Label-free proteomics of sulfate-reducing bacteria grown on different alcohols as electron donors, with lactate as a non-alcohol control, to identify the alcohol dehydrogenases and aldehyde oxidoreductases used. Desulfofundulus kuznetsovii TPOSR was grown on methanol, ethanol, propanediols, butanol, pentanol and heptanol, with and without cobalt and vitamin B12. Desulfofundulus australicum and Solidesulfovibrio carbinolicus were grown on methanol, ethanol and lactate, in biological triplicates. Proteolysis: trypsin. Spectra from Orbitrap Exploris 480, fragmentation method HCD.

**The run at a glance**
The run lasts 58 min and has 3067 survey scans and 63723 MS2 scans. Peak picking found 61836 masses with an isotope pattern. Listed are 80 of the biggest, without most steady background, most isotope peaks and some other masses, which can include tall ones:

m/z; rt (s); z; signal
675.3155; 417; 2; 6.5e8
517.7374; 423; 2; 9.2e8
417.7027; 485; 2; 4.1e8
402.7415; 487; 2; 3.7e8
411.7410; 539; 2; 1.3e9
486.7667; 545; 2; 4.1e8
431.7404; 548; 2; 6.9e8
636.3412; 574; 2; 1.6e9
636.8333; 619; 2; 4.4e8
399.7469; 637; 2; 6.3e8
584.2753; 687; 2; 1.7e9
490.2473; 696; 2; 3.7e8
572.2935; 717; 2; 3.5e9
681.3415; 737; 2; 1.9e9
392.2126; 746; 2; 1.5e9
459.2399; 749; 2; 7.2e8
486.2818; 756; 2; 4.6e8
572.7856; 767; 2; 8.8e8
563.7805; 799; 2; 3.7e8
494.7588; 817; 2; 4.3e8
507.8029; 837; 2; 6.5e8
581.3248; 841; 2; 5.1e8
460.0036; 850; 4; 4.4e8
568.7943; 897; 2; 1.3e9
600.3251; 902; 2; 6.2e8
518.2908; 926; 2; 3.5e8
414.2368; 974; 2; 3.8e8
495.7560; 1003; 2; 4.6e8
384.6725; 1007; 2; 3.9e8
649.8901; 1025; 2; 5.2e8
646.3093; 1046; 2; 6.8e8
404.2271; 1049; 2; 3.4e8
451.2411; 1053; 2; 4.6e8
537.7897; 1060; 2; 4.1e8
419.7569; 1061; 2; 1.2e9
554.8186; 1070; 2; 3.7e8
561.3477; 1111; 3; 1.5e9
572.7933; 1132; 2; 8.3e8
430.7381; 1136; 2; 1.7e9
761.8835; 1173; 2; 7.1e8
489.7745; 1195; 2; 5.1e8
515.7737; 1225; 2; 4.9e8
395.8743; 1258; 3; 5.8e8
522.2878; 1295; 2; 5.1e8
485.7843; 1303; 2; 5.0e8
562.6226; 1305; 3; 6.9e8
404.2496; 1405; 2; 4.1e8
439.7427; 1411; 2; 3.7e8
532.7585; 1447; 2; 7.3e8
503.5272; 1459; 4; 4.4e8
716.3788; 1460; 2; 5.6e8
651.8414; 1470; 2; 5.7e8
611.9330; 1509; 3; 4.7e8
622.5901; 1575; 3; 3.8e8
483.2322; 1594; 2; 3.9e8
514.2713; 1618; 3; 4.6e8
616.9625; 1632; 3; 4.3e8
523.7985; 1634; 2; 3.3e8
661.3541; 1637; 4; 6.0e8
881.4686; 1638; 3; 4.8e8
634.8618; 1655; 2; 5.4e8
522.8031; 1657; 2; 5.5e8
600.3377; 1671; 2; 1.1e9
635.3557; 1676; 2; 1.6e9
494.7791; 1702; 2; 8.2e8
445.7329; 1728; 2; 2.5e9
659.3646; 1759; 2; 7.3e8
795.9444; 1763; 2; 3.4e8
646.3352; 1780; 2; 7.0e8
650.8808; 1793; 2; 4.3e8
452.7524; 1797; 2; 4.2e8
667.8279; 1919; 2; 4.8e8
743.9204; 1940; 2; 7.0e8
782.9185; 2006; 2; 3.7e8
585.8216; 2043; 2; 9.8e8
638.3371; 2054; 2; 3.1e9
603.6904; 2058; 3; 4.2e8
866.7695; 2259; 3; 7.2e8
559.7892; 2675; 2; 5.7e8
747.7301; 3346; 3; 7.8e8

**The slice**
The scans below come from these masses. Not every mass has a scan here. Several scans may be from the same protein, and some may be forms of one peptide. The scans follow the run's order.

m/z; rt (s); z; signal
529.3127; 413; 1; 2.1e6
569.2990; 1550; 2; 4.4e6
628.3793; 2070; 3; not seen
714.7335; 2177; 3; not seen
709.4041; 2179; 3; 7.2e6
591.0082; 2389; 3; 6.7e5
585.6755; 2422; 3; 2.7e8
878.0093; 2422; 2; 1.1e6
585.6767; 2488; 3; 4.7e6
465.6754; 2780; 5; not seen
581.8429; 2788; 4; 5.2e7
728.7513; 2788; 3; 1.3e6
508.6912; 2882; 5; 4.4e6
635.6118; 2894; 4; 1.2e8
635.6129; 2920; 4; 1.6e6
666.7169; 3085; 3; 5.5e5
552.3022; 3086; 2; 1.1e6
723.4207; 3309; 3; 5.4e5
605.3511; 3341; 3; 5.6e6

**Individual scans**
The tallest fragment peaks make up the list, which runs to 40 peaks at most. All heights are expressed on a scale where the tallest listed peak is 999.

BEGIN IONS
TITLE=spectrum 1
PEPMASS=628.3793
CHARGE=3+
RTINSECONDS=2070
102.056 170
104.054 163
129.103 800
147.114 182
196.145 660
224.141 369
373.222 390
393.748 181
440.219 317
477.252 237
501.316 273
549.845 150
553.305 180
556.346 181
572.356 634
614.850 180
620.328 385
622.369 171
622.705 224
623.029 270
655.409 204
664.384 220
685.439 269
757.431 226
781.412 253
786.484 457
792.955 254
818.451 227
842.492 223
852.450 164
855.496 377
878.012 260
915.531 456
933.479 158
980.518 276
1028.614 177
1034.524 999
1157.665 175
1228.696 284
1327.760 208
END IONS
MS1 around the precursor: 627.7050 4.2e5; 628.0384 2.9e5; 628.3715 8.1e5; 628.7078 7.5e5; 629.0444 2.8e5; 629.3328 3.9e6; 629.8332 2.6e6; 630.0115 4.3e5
What each peak is:
* 572.36 = y5
* 786.48 = y7
* 915.53 = y8
* 373.22 = y3
* 855.50 = b9
* 1228.70 = y11
* 501.32 = y4
* 685.44 = y6
* 878.01 = y17^2
* 792.96 = y15^2
* 757.43 = y14^2
* 622.71 = parent-NH3^3
* 842.49 = y16^2
* 664.38 = y12^2
* 1327.76 = y12
* 655.41 = b7
* 393.75 = y7^2
* 556.35 = b6
* 614.85 = y11^2
* 1028.61 = y9
* 1157.67 = y10
* 622.37 = parent-H2O^3
* 102.06 = Imm-E
Plausible peptides:
1. KAVASVVAELETLAKPTR: 90%
Protein: Chaperonin GroEL (groL, A0A4V0YRB5, Solidesulfovibrio carbinolicus)

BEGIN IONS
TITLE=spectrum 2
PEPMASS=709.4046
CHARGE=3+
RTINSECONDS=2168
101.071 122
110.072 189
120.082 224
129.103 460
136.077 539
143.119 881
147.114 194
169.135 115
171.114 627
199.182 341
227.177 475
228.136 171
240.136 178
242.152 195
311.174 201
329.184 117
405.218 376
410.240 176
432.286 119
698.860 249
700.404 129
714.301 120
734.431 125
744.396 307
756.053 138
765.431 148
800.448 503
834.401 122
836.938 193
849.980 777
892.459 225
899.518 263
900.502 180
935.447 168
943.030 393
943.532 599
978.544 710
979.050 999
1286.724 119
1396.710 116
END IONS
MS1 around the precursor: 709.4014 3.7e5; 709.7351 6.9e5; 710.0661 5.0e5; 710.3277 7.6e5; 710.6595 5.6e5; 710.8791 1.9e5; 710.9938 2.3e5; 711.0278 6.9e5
What each peak is:
* 979.05 = y18^2 M+1
* 143.12 = a2
* 849.98 = y15^2
* 978.54 = y18^2
* 171.11 = b2
* 943.53 = y8
* 800.45 = y14^2
* 129.10 = y1-H2O
* 943.03 = y17^2
* 744.40 = y6
* 899.52 = y16^2
* 311.17 = b4-H2O
* 242.15 = b3
* 147.11 = y1
* 410.24 = b5-H2O
* 700.40 = y12^2
* 101.07 = Imm-Q
* 1286.72 = y11
* 329.18 = b4
Plausible peptides:
1. AVASVVAELETLAKPTRDQK: 99%
Protein: Chaperonin GroEL (groL, A0A4V0YRB5, Solidesulfovibrio carbinolicus)

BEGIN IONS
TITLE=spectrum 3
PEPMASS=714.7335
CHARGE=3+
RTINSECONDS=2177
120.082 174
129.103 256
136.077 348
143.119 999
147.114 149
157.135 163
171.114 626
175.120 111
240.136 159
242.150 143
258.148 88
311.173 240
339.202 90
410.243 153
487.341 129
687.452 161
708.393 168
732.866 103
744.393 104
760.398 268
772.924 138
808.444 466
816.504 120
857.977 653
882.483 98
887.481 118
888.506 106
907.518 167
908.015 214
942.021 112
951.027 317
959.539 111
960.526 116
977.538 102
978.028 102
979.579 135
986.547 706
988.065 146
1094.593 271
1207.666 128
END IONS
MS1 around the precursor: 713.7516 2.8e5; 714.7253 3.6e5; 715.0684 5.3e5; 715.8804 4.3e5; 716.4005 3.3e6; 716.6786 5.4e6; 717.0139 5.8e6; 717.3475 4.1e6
Relative to scan 2, this peptide measures about 15.99 Da heavier. The peaks in common include that scan's b2, b3 and y1. Moved by the same mass, divided by the ion's charge: that scan's y6 to 760.40, y8 to 959.54, y12^2 to 708.39, y14^2 to 808.44, y15^2 to 857.98.
What each peak is:
* 143.12 = a2
* 986.55 = y18^2
* 857.98 = y15^2
* 171.11 = b2
* 808.44 = y14^2
* 951.03 = y17^2
* 760.40 = y6
* 129.10 = y1-H2O
* 311.17 = b4-H2O
* 908.02 = y16^2 M+1
* 708.39 = y12^2
* 907.52 = y16^2
* 410.24 = b5-H2O
* 147.11 = y1
* 242.15 = b3
* 772.92 = y13^2
* 942.02 = y17-H2O^2
* 959.54 = y8
* 888.51 = y7
* 978.03 = y18-NH3^2
* 977.54 = y18-H2O^2
* 258.15 = y2-NH3
Plausible peptides:
1. AVASVVAELETLAKP[Oxidation]TRDQK: 70%
Protein: Chaperonin GroEL (groL, A0A4V0YRB5, Solidesulfovibrio carbinolicus), if the peptide is right

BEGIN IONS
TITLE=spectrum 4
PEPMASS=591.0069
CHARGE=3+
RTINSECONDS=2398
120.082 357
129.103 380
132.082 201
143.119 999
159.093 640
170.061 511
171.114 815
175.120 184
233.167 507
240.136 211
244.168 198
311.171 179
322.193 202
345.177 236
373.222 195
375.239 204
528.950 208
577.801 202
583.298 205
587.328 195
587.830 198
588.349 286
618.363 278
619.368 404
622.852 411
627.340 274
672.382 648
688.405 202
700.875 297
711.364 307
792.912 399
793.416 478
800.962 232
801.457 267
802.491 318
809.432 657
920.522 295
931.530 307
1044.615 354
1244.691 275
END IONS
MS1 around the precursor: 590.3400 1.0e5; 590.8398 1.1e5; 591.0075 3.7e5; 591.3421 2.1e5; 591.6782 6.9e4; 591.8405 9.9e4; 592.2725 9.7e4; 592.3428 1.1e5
What each peak is:
* 143.12 = a2
* 171.11 = b2
* 672.38 = y12^2
* 622.85 = y11^2
* 1044.62 = y9
* 802.49 = y7
* 931.53 = y8
* 588.35 = y5
* 1244.69 = y11
* 801.46 = y15^2 M+1
* 800.96 = y15^2
* 587.83 = y10^2 M+1
* 587.33 = y10^2
* 175.12 = y1
* 311.17 = b4-H2O
Plausible peptides:
1. AVASVVAELETLAKP[Oxidation]TR: 40%
Protein: Chaperonin GroEL (groL, A0A4V0YRB5, Solidesulfovibrio carbinolicus), if the peptide is right

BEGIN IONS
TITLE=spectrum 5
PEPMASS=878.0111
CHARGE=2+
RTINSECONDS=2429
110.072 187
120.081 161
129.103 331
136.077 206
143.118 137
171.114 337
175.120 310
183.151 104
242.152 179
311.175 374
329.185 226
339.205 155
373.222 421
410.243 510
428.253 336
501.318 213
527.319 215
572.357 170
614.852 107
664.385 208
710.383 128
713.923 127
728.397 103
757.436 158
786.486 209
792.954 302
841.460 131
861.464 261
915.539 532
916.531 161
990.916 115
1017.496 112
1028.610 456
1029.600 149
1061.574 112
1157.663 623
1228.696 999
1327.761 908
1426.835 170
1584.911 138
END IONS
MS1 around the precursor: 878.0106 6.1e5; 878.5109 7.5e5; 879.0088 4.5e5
Against scan 1, the neutral mass is about 128.11 Da lighter. Recurring here: scan 1's y9, y10, y11, y11^2, y12, y12^2, y14^2 and y15^2.
What each peak is:
* 1228.70 = y11
* 1327.76 = y12
* 1157.66 = y10
* 915.54 = y8
* 410.24 = b5-H2O
* 1028.61 = y9
* 373.22 = y3
* 311.18 = b4-H2O
* 171.11 = b2
* 428.25 = b5
* 175.12 = y1
* 792.95 = y15^2
* 329.19 = b4
* 527.32 = b6
* 501.32 = y4
* 786.49 = y7
* 664.39 = y12^2
* 242.15 = b3
* 1426.84 = y13
* 572.36 = y5
* 757.44 = y14^2
* 1584.91 = y15
* 143.12 = a2
* 713.92 = y13^2
* 614.85 = y11^2
Plausible peptides:
1. AVASVVAELETLAKPTR: 99%
Protein: Chaperonin GroEL (groL, A0A4V0YRB5, Solidesulfovibrio carbinolicus)

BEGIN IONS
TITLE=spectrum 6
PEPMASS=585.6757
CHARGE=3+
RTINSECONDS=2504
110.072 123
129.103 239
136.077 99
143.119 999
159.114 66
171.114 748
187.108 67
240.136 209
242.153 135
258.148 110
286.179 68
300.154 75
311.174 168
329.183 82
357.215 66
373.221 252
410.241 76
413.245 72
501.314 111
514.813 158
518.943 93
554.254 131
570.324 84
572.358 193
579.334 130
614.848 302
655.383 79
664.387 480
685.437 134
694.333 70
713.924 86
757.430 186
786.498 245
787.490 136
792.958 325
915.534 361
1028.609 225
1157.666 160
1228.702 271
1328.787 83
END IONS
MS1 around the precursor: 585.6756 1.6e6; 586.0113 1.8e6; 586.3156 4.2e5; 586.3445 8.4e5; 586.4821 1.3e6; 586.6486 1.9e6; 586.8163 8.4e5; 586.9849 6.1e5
The same neutral mass as scan 5, in a different charge state. Recurring here: that scan's y9, y10, y11, y11^2, y12^2, y13^2, y14^2 and y15^2.
What each peak is:
* 143.12 = a2
* 171.11 = b2
* 664.39 = y12^2
* 915.53 = y8
* 792.96 = y15^2
* 614.85 = y11^2
* 1228.70 = y11
* 373.22 = y3
* 786.50 = y7
* 1028.61 = y9
* 240.14 = int(VAS-H2O)
* 572.36 = y5
* 757.43 = y14^2
* 311.17 = b4-H2O
* 1157.67 = y10
* 514.81 = y9^2
* 242.15 = b3
* 685.44 = y6
* 579.33 = y10^2
* 501.31 = y4
* 258.15 = int(VAS)
* 713.92 = y13^2
* 570.32 = y10-H2O^2
* 329.18 = b4
* 655.38 = y12-H2O^2
* 410.24 = b5-H2O
* 413.25 = int(VAEL)
* 286.18 = int(SVV)
* 187.11 = int(SV)
* 357.22 = int(VASV)
* 159.11 = int(SV-CO)
Plausible peptides:
1. AVASVVAELETLAKPTR: 99%
Protein: Chaperonin GroEL (groL, A0A4V0YRB5, Solidesulfovibrio carbinolicus)

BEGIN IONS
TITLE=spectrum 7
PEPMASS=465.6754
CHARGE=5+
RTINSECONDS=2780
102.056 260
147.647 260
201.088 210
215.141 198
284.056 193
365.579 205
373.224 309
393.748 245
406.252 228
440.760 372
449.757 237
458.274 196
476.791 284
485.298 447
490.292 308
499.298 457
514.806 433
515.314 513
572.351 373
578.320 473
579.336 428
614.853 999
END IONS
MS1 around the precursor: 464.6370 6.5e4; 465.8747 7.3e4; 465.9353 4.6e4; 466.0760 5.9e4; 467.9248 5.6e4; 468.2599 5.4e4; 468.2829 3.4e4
Relative to scan 1, the neutral mass is about 441.22 Da heavier. Shared peaks include that scan's y3, y5, y7^2 and y11^2.
What each peak is:
* 614.85 = y11^2
* 499.30 = b10^2
* 514.81 = y9^2
* 579.34 = y10^2
* 572.35 = y5
* 440.76 = b9-H2O^2
* 373.22 = y3
* 490.29 = b10-H2O^2
* 102.06 = Imm-E
* 393.75 = y7^2
* 449.76 = b9^2
* 406.25 = b8^2
* 201.09 = int(AE)
* 215.14 = int(TL)
* 458.27 = y8^2
Plausible peptides:
1. RGIDKAVASVVAELETLAKPTR: 90%
Protein: Chaperonin GroEL (groL, A0A4V0YRB5, Solidesulfovibrio carbinolicus)

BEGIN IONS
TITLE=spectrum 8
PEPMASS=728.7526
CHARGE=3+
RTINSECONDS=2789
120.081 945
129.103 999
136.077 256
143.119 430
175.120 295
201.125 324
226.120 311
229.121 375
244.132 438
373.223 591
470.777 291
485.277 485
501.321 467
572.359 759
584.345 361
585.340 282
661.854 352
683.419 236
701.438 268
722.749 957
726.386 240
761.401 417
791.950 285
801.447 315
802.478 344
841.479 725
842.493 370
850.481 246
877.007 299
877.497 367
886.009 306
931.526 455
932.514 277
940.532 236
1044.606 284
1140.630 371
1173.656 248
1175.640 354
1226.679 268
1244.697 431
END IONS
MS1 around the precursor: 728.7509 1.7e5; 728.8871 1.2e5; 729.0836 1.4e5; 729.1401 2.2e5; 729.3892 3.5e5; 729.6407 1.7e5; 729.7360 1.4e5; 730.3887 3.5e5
What each peak is: nothing assigned
Plausible peptides: none found

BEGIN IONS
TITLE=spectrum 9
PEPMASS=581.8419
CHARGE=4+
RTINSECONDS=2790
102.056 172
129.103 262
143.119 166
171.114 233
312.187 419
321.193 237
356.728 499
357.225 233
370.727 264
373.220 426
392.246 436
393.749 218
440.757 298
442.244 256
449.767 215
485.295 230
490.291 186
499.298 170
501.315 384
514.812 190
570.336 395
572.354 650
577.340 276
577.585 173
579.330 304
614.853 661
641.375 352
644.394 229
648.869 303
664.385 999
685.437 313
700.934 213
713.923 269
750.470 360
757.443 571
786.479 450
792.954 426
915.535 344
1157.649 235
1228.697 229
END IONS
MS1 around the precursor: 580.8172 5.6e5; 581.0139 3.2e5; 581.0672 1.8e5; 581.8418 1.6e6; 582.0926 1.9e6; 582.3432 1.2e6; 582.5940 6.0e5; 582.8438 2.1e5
The same neutral mass as scan 7, in a different charge state and at about the same time. The peaks in common include scan 7's b9^2, b10^2, y3, y5, y7^2, y9^2, y10^2 and y11^2.
What each peak is:
* 664.39 = y12^2
* 614.85 = y11^2
* 572.35 = y5
* 757.44 = y14^2
* 786.48 = y7
* 373.22 = y3
* 792.95 = y15^2
* 312.19 = b6-H2O^2
* 570.34 = b5
* 501.32 = y4
* 641.38 = b6
* 915.54 = y8
* 685.44 = y6
* 579.33 = y10^2
* 648.87 = b13^2
* 440.76 = b9-H2O^2
* 577.34 = parent-H2O^4
* 713.92 = y13^2
* 370.73 = b7^2
* 442.24 = b4
* 321.19 = b6^2
* 1157.65 = y10
* 171.11 = int(GI)
* 1228.70 = y11
* 393.75 = y7^2
* 449.77 = b9^2
* 514.81 = y9^2
* 490.29 = b10-H2O^2
* 577.59 = parent-NH3^4
* 102.06 = Imm-E
* 499.30 = b10^2
* 143.12 = int(GI-CO)
Plausible peptides:
1. RGIDKAVASVVAELETLAKPTR: 99%
Protein: Chaperonin GroEL (groL, A0A4V0YRB5, Solidesulfovibrio carbinolicus)

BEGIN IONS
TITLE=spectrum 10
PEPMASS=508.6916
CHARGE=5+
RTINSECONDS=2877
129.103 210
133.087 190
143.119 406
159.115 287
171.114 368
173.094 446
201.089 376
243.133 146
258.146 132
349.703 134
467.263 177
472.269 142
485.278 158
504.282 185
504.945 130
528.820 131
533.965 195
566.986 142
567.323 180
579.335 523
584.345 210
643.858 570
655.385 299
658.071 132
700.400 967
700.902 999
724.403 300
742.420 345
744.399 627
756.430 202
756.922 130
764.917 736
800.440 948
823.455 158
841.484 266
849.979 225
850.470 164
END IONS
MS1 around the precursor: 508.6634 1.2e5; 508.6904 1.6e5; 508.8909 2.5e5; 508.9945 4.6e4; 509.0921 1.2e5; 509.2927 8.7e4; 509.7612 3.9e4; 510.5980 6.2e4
Relative to scan 2, the neutral mass is about 413.23 Da heavier. The peaks in common include scan 2's y6, y12^2, y14^2 and y15^2. Shifted by that mass: scan 2's b2 to 584.35 (b6 here), b3 to 655.39 (b7 here), b4 to 742.42 (b8 here).
What each peak is:
* 700.90 = y12^2 M+1
* 700.40 = y12^2
* 800.44 = y14^2
* 764.92 = y13^2
* 744.40 = y6
* 643.86 = y11^2
* 579.34 = y10^2
* 173.09 = int(AE-CO)
* 143.12 = a2
* 201.09 = int(AE)
* 171.11 = b2
* 742.42 = b8
* 724.40 = b8-H2O
* 655.39 = b7
* 841.48 = b9
* 849.98 = y15^2
* 129.10 = y1-H2O
* 584.35 = b6
* 533.97 = y14^3
* 567.32 = b6-NH3
* 467.26 = y12^3
* 485.28 = b5
* 823.46 = b9-H2O
* 243.13 = int(EL)
* 472.27 = y8^2
* 566.99 = y15^3
* 258.15 = a3
* 528.82 = y9^2
Plausible peptides:
1. GIDKAVASVVAELETLAKPTRDQK: 99%
Protein: Chaperonin GroEL (groL, A0A4V0YRB5, Solidesulfovibrio carbinolicus)

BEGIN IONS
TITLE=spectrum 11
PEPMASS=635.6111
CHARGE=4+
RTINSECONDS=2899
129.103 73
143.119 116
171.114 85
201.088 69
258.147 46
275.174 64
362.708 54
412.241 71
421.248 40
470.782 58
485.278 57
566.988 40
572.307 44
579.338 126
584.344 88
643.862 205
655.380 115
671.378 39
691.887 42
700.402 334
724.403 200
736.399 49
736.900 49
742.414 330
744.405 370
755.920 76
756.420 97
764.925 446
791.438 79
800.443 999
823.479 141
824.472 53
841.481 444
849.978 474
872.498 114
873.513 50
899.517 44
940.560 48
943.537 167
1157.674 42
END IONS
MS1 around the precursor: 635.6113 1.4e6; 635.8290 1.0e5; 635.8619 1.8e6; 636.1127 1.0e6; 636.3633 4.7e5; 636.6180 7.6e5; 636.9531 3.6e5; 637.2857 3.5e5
The same neutral mass as scan 10, at another charge and at about the same time. Shared peaks include scan 10's y6, y10^2, y11^2, y12^2, y13^2, y14^2, y15^2 and y15^3.
What each peak is:
* 800.44 = y14^2
* 849.98 = y15^2
* 764.93 = y13^2
* 841.48 = b9
* 744.41 = y6
* 700.40 = y12^2
* 742.41 = b8
* 643.86 = y11^2
* 724.40 = b8-H2O
* 943.54 = y8
* 823.48 = b9-H2O
* 579.34 = y10^2
* 143.12 = a2
* 655.38 = b7
* 872.50 = y7
* 756.42 = y13-NH3^2
* 584.34 = b6
* 171.11 = b2
* 791.44 = y14-H2O^2
* 755.92 = y13-H2O^2
* 129.10 = y1-H2O
* 412.24 = b9-H2O^2
* 201.09 = int(AE)
* 275.17 = y2
* 470.78 = b10^2
* 485.28 = b5
* 362.71 = b8-H2O^2
* 940.56 = b10
* 258.15 = a3
* 899.52 = y16^2
* 1157.67 = y10
* 691.89 = b14^2
* 566.99 = y15^3
* 421.25 = b9^2
Plausible peptides:
1. GIDKAVASVVAELETLAKPTRDQK: 99%
Protein: Chaperonin GroEL (groL, A0A4V0YRB5, Solidesulfovibrio carbinolicus)

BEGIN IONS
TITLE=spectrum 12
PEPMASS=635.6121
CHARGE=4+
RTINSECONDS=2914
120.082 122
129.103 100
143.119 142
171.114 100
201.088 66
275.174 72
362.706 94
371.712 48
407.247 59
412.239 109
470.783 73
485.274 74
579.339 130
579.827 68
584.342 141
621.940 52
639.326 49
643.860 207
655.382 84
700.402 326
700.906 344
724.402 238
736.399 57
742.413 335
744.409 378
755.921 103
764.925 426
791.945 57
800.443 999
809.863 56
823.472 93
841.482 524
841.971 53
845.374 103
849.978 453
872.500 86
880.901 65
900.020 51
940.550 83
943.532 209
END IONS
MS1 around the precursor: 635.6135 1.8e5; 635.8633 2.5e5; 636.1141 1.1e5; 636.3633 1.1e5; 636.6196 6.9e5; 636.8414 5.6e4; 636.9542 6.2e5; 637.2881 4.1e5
Same neutral mass as scan 10, in a different charge state. Recurring here: that scan's b9, y6, y10^2, y11^2, y12^2, y13^2, y14^2 and y15^2.
What each peak is:
* 800.44 = y14^2
* 841.48 = b9
* 849.98 = y15^2
* 764.93 = y13^2
* 744.41 = y6
* 700.91 = y12^2 M+1
* 742.41 = b8
* 700.40 = y12^2
* 724.40 = b8-H2O
* 943.53 = y8
* 643.86 = y11^2
* 143.12 = a2
* 584.34 = b6
* 579.34 = y10^2
* 412.24 = b9-H2O^2
* 755.92 = y13-H2O^2
* 171.11 = b2
* 129.10 = y1-H2O
* 362.71 = b8-H2O^2
* 823.47 = b9-H2O
* 872.50 = y7
* 655.38 = b7
* 940.55 = b10
* 485.27 = b5
* 470.78 = b10^2
* 275.17 = y2
* 201.09 = int(AE)
* 371.71 = b8^2
Plausible peptides:
1. GIDKAVASVVAELETLAKPTRDQK: 99%
Protein: Chaperonin GroEL (groL, A0A4V0YRB5, Solidesulfovibrio carbinolicus)

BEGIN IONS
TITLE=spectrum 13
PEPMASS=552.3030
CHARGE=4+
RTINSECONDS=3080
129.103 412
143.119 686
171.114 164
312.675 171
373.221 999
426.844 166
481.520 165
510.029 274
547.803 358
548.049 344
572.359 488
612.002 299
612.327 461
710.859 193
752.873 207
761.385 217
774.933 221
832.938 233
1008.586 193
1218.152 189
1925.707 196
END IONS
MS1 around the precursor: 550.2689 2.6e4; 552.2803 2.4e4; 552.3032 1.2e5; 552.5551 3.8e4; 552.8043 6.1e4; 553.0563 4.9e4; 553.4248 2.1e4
What each peak is:
* 373.22 = y3
* 143.12 = a2
* 572.36 = y5
* 547.80 = parent-H2O^4
* 548.05 = parent-NH3^4
* 612.00 = b18^3
* 761.39 = b15^2
* 752.87 = b15-NH3^2
* 710.86 = b14^2
* 171.11 = b2
Plausible peptides:
1. GIDKAVASVVAELETLAKPTR with a calcium ion in place of two protons (+37.947 Da); the site is not settled: 40%
Protein: Chaperonin GroEL (groL, A0A4V0YRB5, Solidesulfovibrio carbinolicus), if the peptide is right

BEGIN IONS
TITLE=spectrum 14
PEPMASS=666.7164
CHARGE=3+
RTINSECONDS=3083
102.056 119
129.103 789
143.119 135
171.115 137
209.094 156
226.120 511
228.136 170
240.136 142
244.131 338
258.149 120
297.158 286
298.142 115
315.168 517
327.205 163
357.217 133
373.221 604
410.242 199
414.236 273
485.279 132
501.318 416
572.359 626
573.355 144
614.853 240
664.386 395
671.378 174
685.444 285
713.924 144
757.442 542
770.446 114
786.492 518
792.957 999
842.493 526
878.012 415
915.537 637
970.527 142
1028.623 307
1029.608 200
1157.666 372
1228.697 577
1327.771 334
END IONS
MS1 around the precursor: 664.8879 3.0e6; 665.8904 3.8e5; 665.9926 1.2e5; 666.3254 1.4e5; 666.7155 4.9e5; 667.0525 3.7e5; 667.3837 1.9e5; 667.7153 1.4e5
Against scan 1, the neutral mass is about 115.01 Da heavier. Shared peaks include scan 1's y11, y11^2, y12, y12^2, y14^2, y15^2, y16^2 and y17^2. Shifted by that mass: scan 1's b9 to 970.53 (b10 here).
What each peak is:
* 792.96 = y15^2
* 915.54 = y8
* 572.36 = y5
* 373.22 = y3
* 1228.70 = y11
* 757.44 = y14^2
* 842.49 = y16^2
* 786.49 = y7
* 315.17 = b3
* 226.12 = b2-H2O
* 501.32 = y4
* 878.01 = y17^2
* 664.39 = y12^2
* 1157.67 = y10
* 244.13 = b2
* 1327.77 = y12
* 1028.62 = y9
* 297.16 = b3-H2O
* 685.44 = y6
* 414.24 = b4
* 614.85 = y11^2
* 671.38 = b7
* 327.21 = int(KPT)
* 713.92 = y13^2
* 970.53 = b10
* 240.14 = int(VAS-H2O)
* 171.12 = int(AV)
* 143.12 = int(AV-CO)
* 357.22 = int(VASV)
* 485.28 = b5
* 258.15 = int(VAS)
* 102.06 = Imm-E
* 298.14 = b3-NH3
* 770.45 = b8
Plausible peptides:
1. DKAVASVVAELETLAKPTR: 99%
Protein: Chaperonin GroEL (groL, A0A4V0YRB5, Solidesulfovibrio carbinolicus)

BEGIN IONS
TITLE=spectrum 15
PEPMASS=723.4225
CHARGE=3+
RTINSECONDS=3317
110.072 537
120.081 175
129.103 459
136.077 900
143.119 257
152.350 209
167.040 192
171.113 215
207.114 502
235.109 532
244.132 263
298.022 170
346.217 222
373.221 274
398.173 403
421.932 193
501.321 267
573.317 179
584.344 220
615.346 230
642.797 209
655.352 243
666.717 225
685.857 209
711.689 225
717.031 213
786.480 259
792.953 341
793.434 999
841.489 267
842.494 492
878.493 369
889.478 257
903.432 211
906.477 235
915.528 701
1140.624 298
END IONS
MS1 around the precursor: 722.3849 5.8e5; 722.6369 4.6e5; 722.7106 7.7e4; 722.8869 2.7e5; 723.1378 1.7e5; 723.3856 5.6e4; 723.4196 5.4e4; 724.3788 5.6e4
Against scan 9, the neutral mass is about 156.09 Da lighter. The peaks in common include that scan's y3, y4, y7, y8 and y15^2.
What each peak is:
* 915.53 = y8
* 842.49 = y16^2
* 792.95 = y15^2
* 1140.62 = b12
* 373.22 = y3
* 501.32 = y4
* 841.49 = b9
* 786.48 = y7
* 143.12 = a2
* 666.72 = y19^3
* 584.34 = b6
* 171.11 = b2
Plausible peptides:
1. GIDKAVASVVAELETLAKPTR: 90%
Protein: Chaperonin GroEL (groL, A0A4V0YRB5, Solidesulfovibrio carbinolicus)

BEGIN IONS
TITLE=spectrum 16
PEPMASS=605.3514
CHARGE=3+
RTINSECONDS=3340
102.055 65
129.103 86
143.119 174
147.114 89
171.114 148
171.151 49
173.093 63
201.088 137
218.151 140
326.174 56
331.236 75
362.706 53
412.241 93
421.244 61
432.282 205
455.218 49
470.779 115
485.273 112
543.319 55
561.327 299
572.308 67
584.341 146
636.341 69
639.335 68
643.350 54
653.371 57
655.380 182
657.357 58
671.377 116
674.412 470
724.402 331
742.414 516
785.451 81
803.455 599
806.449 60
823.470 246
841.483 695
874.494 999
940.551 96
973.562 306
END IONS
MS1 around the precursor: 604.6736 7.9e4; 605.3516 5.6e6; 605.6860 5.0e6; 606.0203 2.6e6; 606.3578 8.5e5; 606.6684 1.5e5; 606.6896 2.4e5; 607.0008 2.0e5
Relative to scan 15, this peptide measures about 354.21 Da lighter. Shared peaks include scan 15's b2, b6 and b9. Moved by the same mass: scan 15's y8 to 561.33 (y5 here).
What each peak is:
* 874.49 = y8
* 841.48 = b9
* 803.46 = y7
* 742.41 = b8
* 674.41 = y6
* 724.40 = b8-H2O
* 973.56 = y9
* 561.33 = y5
* 823.47 = b9-H2O
* 432.28 = y4
* 655.38 = b7
* 143.12 = a2
* 171.11 = b2
* 584.34 = b6
* 218.15 = y2
* 201.09 = int(AE)
* 470.78 = b10^2
* 485.27 = b5
* 940.55 = b10
* 412.24 = b9-H2O^2
* 147.11 = y1
* 129.10 = y1-H2O
* 785.45 = y7-H2O
* 331.24 = y3
* 102.06 = Imm-E
* 173.09 = int(AE-CO)
* 421.24 = b9^2
* 543.32 = y5-H2O
* 362.71 = b8-H2O^2
Plausible peptides:
1. GIDKAVASVVAELETLAK: 99%
Protein: Chaperonin GroEL (groL, A0A4V0YRB5, Solidesulfovibrio carbinolicus)

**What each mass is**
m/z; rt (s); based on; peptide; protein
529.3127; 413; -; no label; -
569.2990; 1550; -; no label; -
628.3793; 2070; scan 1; KAVASVVAELETLAKPTR; groL
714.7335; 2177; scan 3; AVASVVAELETLAKP[Oxidation]TRDQK (uncertain); groL, if the peptide is right
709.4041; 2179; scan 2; AVASVVAELETLAKPTRDQK; groL
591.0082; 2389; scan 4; AVASVVAELETLAKP[Oxidation]TR (only a guess); groL, if the peptide is right
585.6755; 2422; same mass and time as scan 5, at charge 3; AVASVVAELETLAKPTR; groL
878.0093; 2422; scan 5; AVASVVAELETLAKPTR; groL
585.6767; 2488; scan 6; AVASVVAELETLAKPTR; groL
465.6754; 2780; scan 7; RGIDKAVASVVAELETLAKPTR; groL
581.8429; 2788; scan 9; RGIDKAVASVVAELETLAKPTR; groL
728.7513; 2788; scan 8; no label; -
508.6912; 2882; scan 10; GIDKAVASVVAELETLAKPTRDQK; groL
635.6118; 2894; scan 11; GIDKAVASVVAELETLAKPTRDQK; groL
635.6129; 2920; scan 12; GIDKAVASVVAELETLAKPTRDQK; groL
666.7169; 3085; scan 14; DKAVASVVAELETLAKPTR; groL
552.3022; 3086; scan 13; GIDKAVASVVAELETLAKPTR and a calcium ion in place of two protons (+37.947 Da), position not fixed by the fragments (only a guess); groL, if the peptide is right
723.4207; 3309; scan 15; GIDKAVASVVAELETLAKPTR; groL
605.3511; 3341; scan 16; GIDKAVASVVAELETLAK; groL

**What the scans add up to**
- Scans 1, 2, 5, 6, 7, 9, 10, 11, 12, 14, 15 and 16: 8 peptides of Chaperonin GroEL (groL, A0A4V0YRB5, Solidesulfovibrio carbinolicus). These scans cover residues 118-142 of its 546 residues. Scans 3, 4 and 13 may belong here too.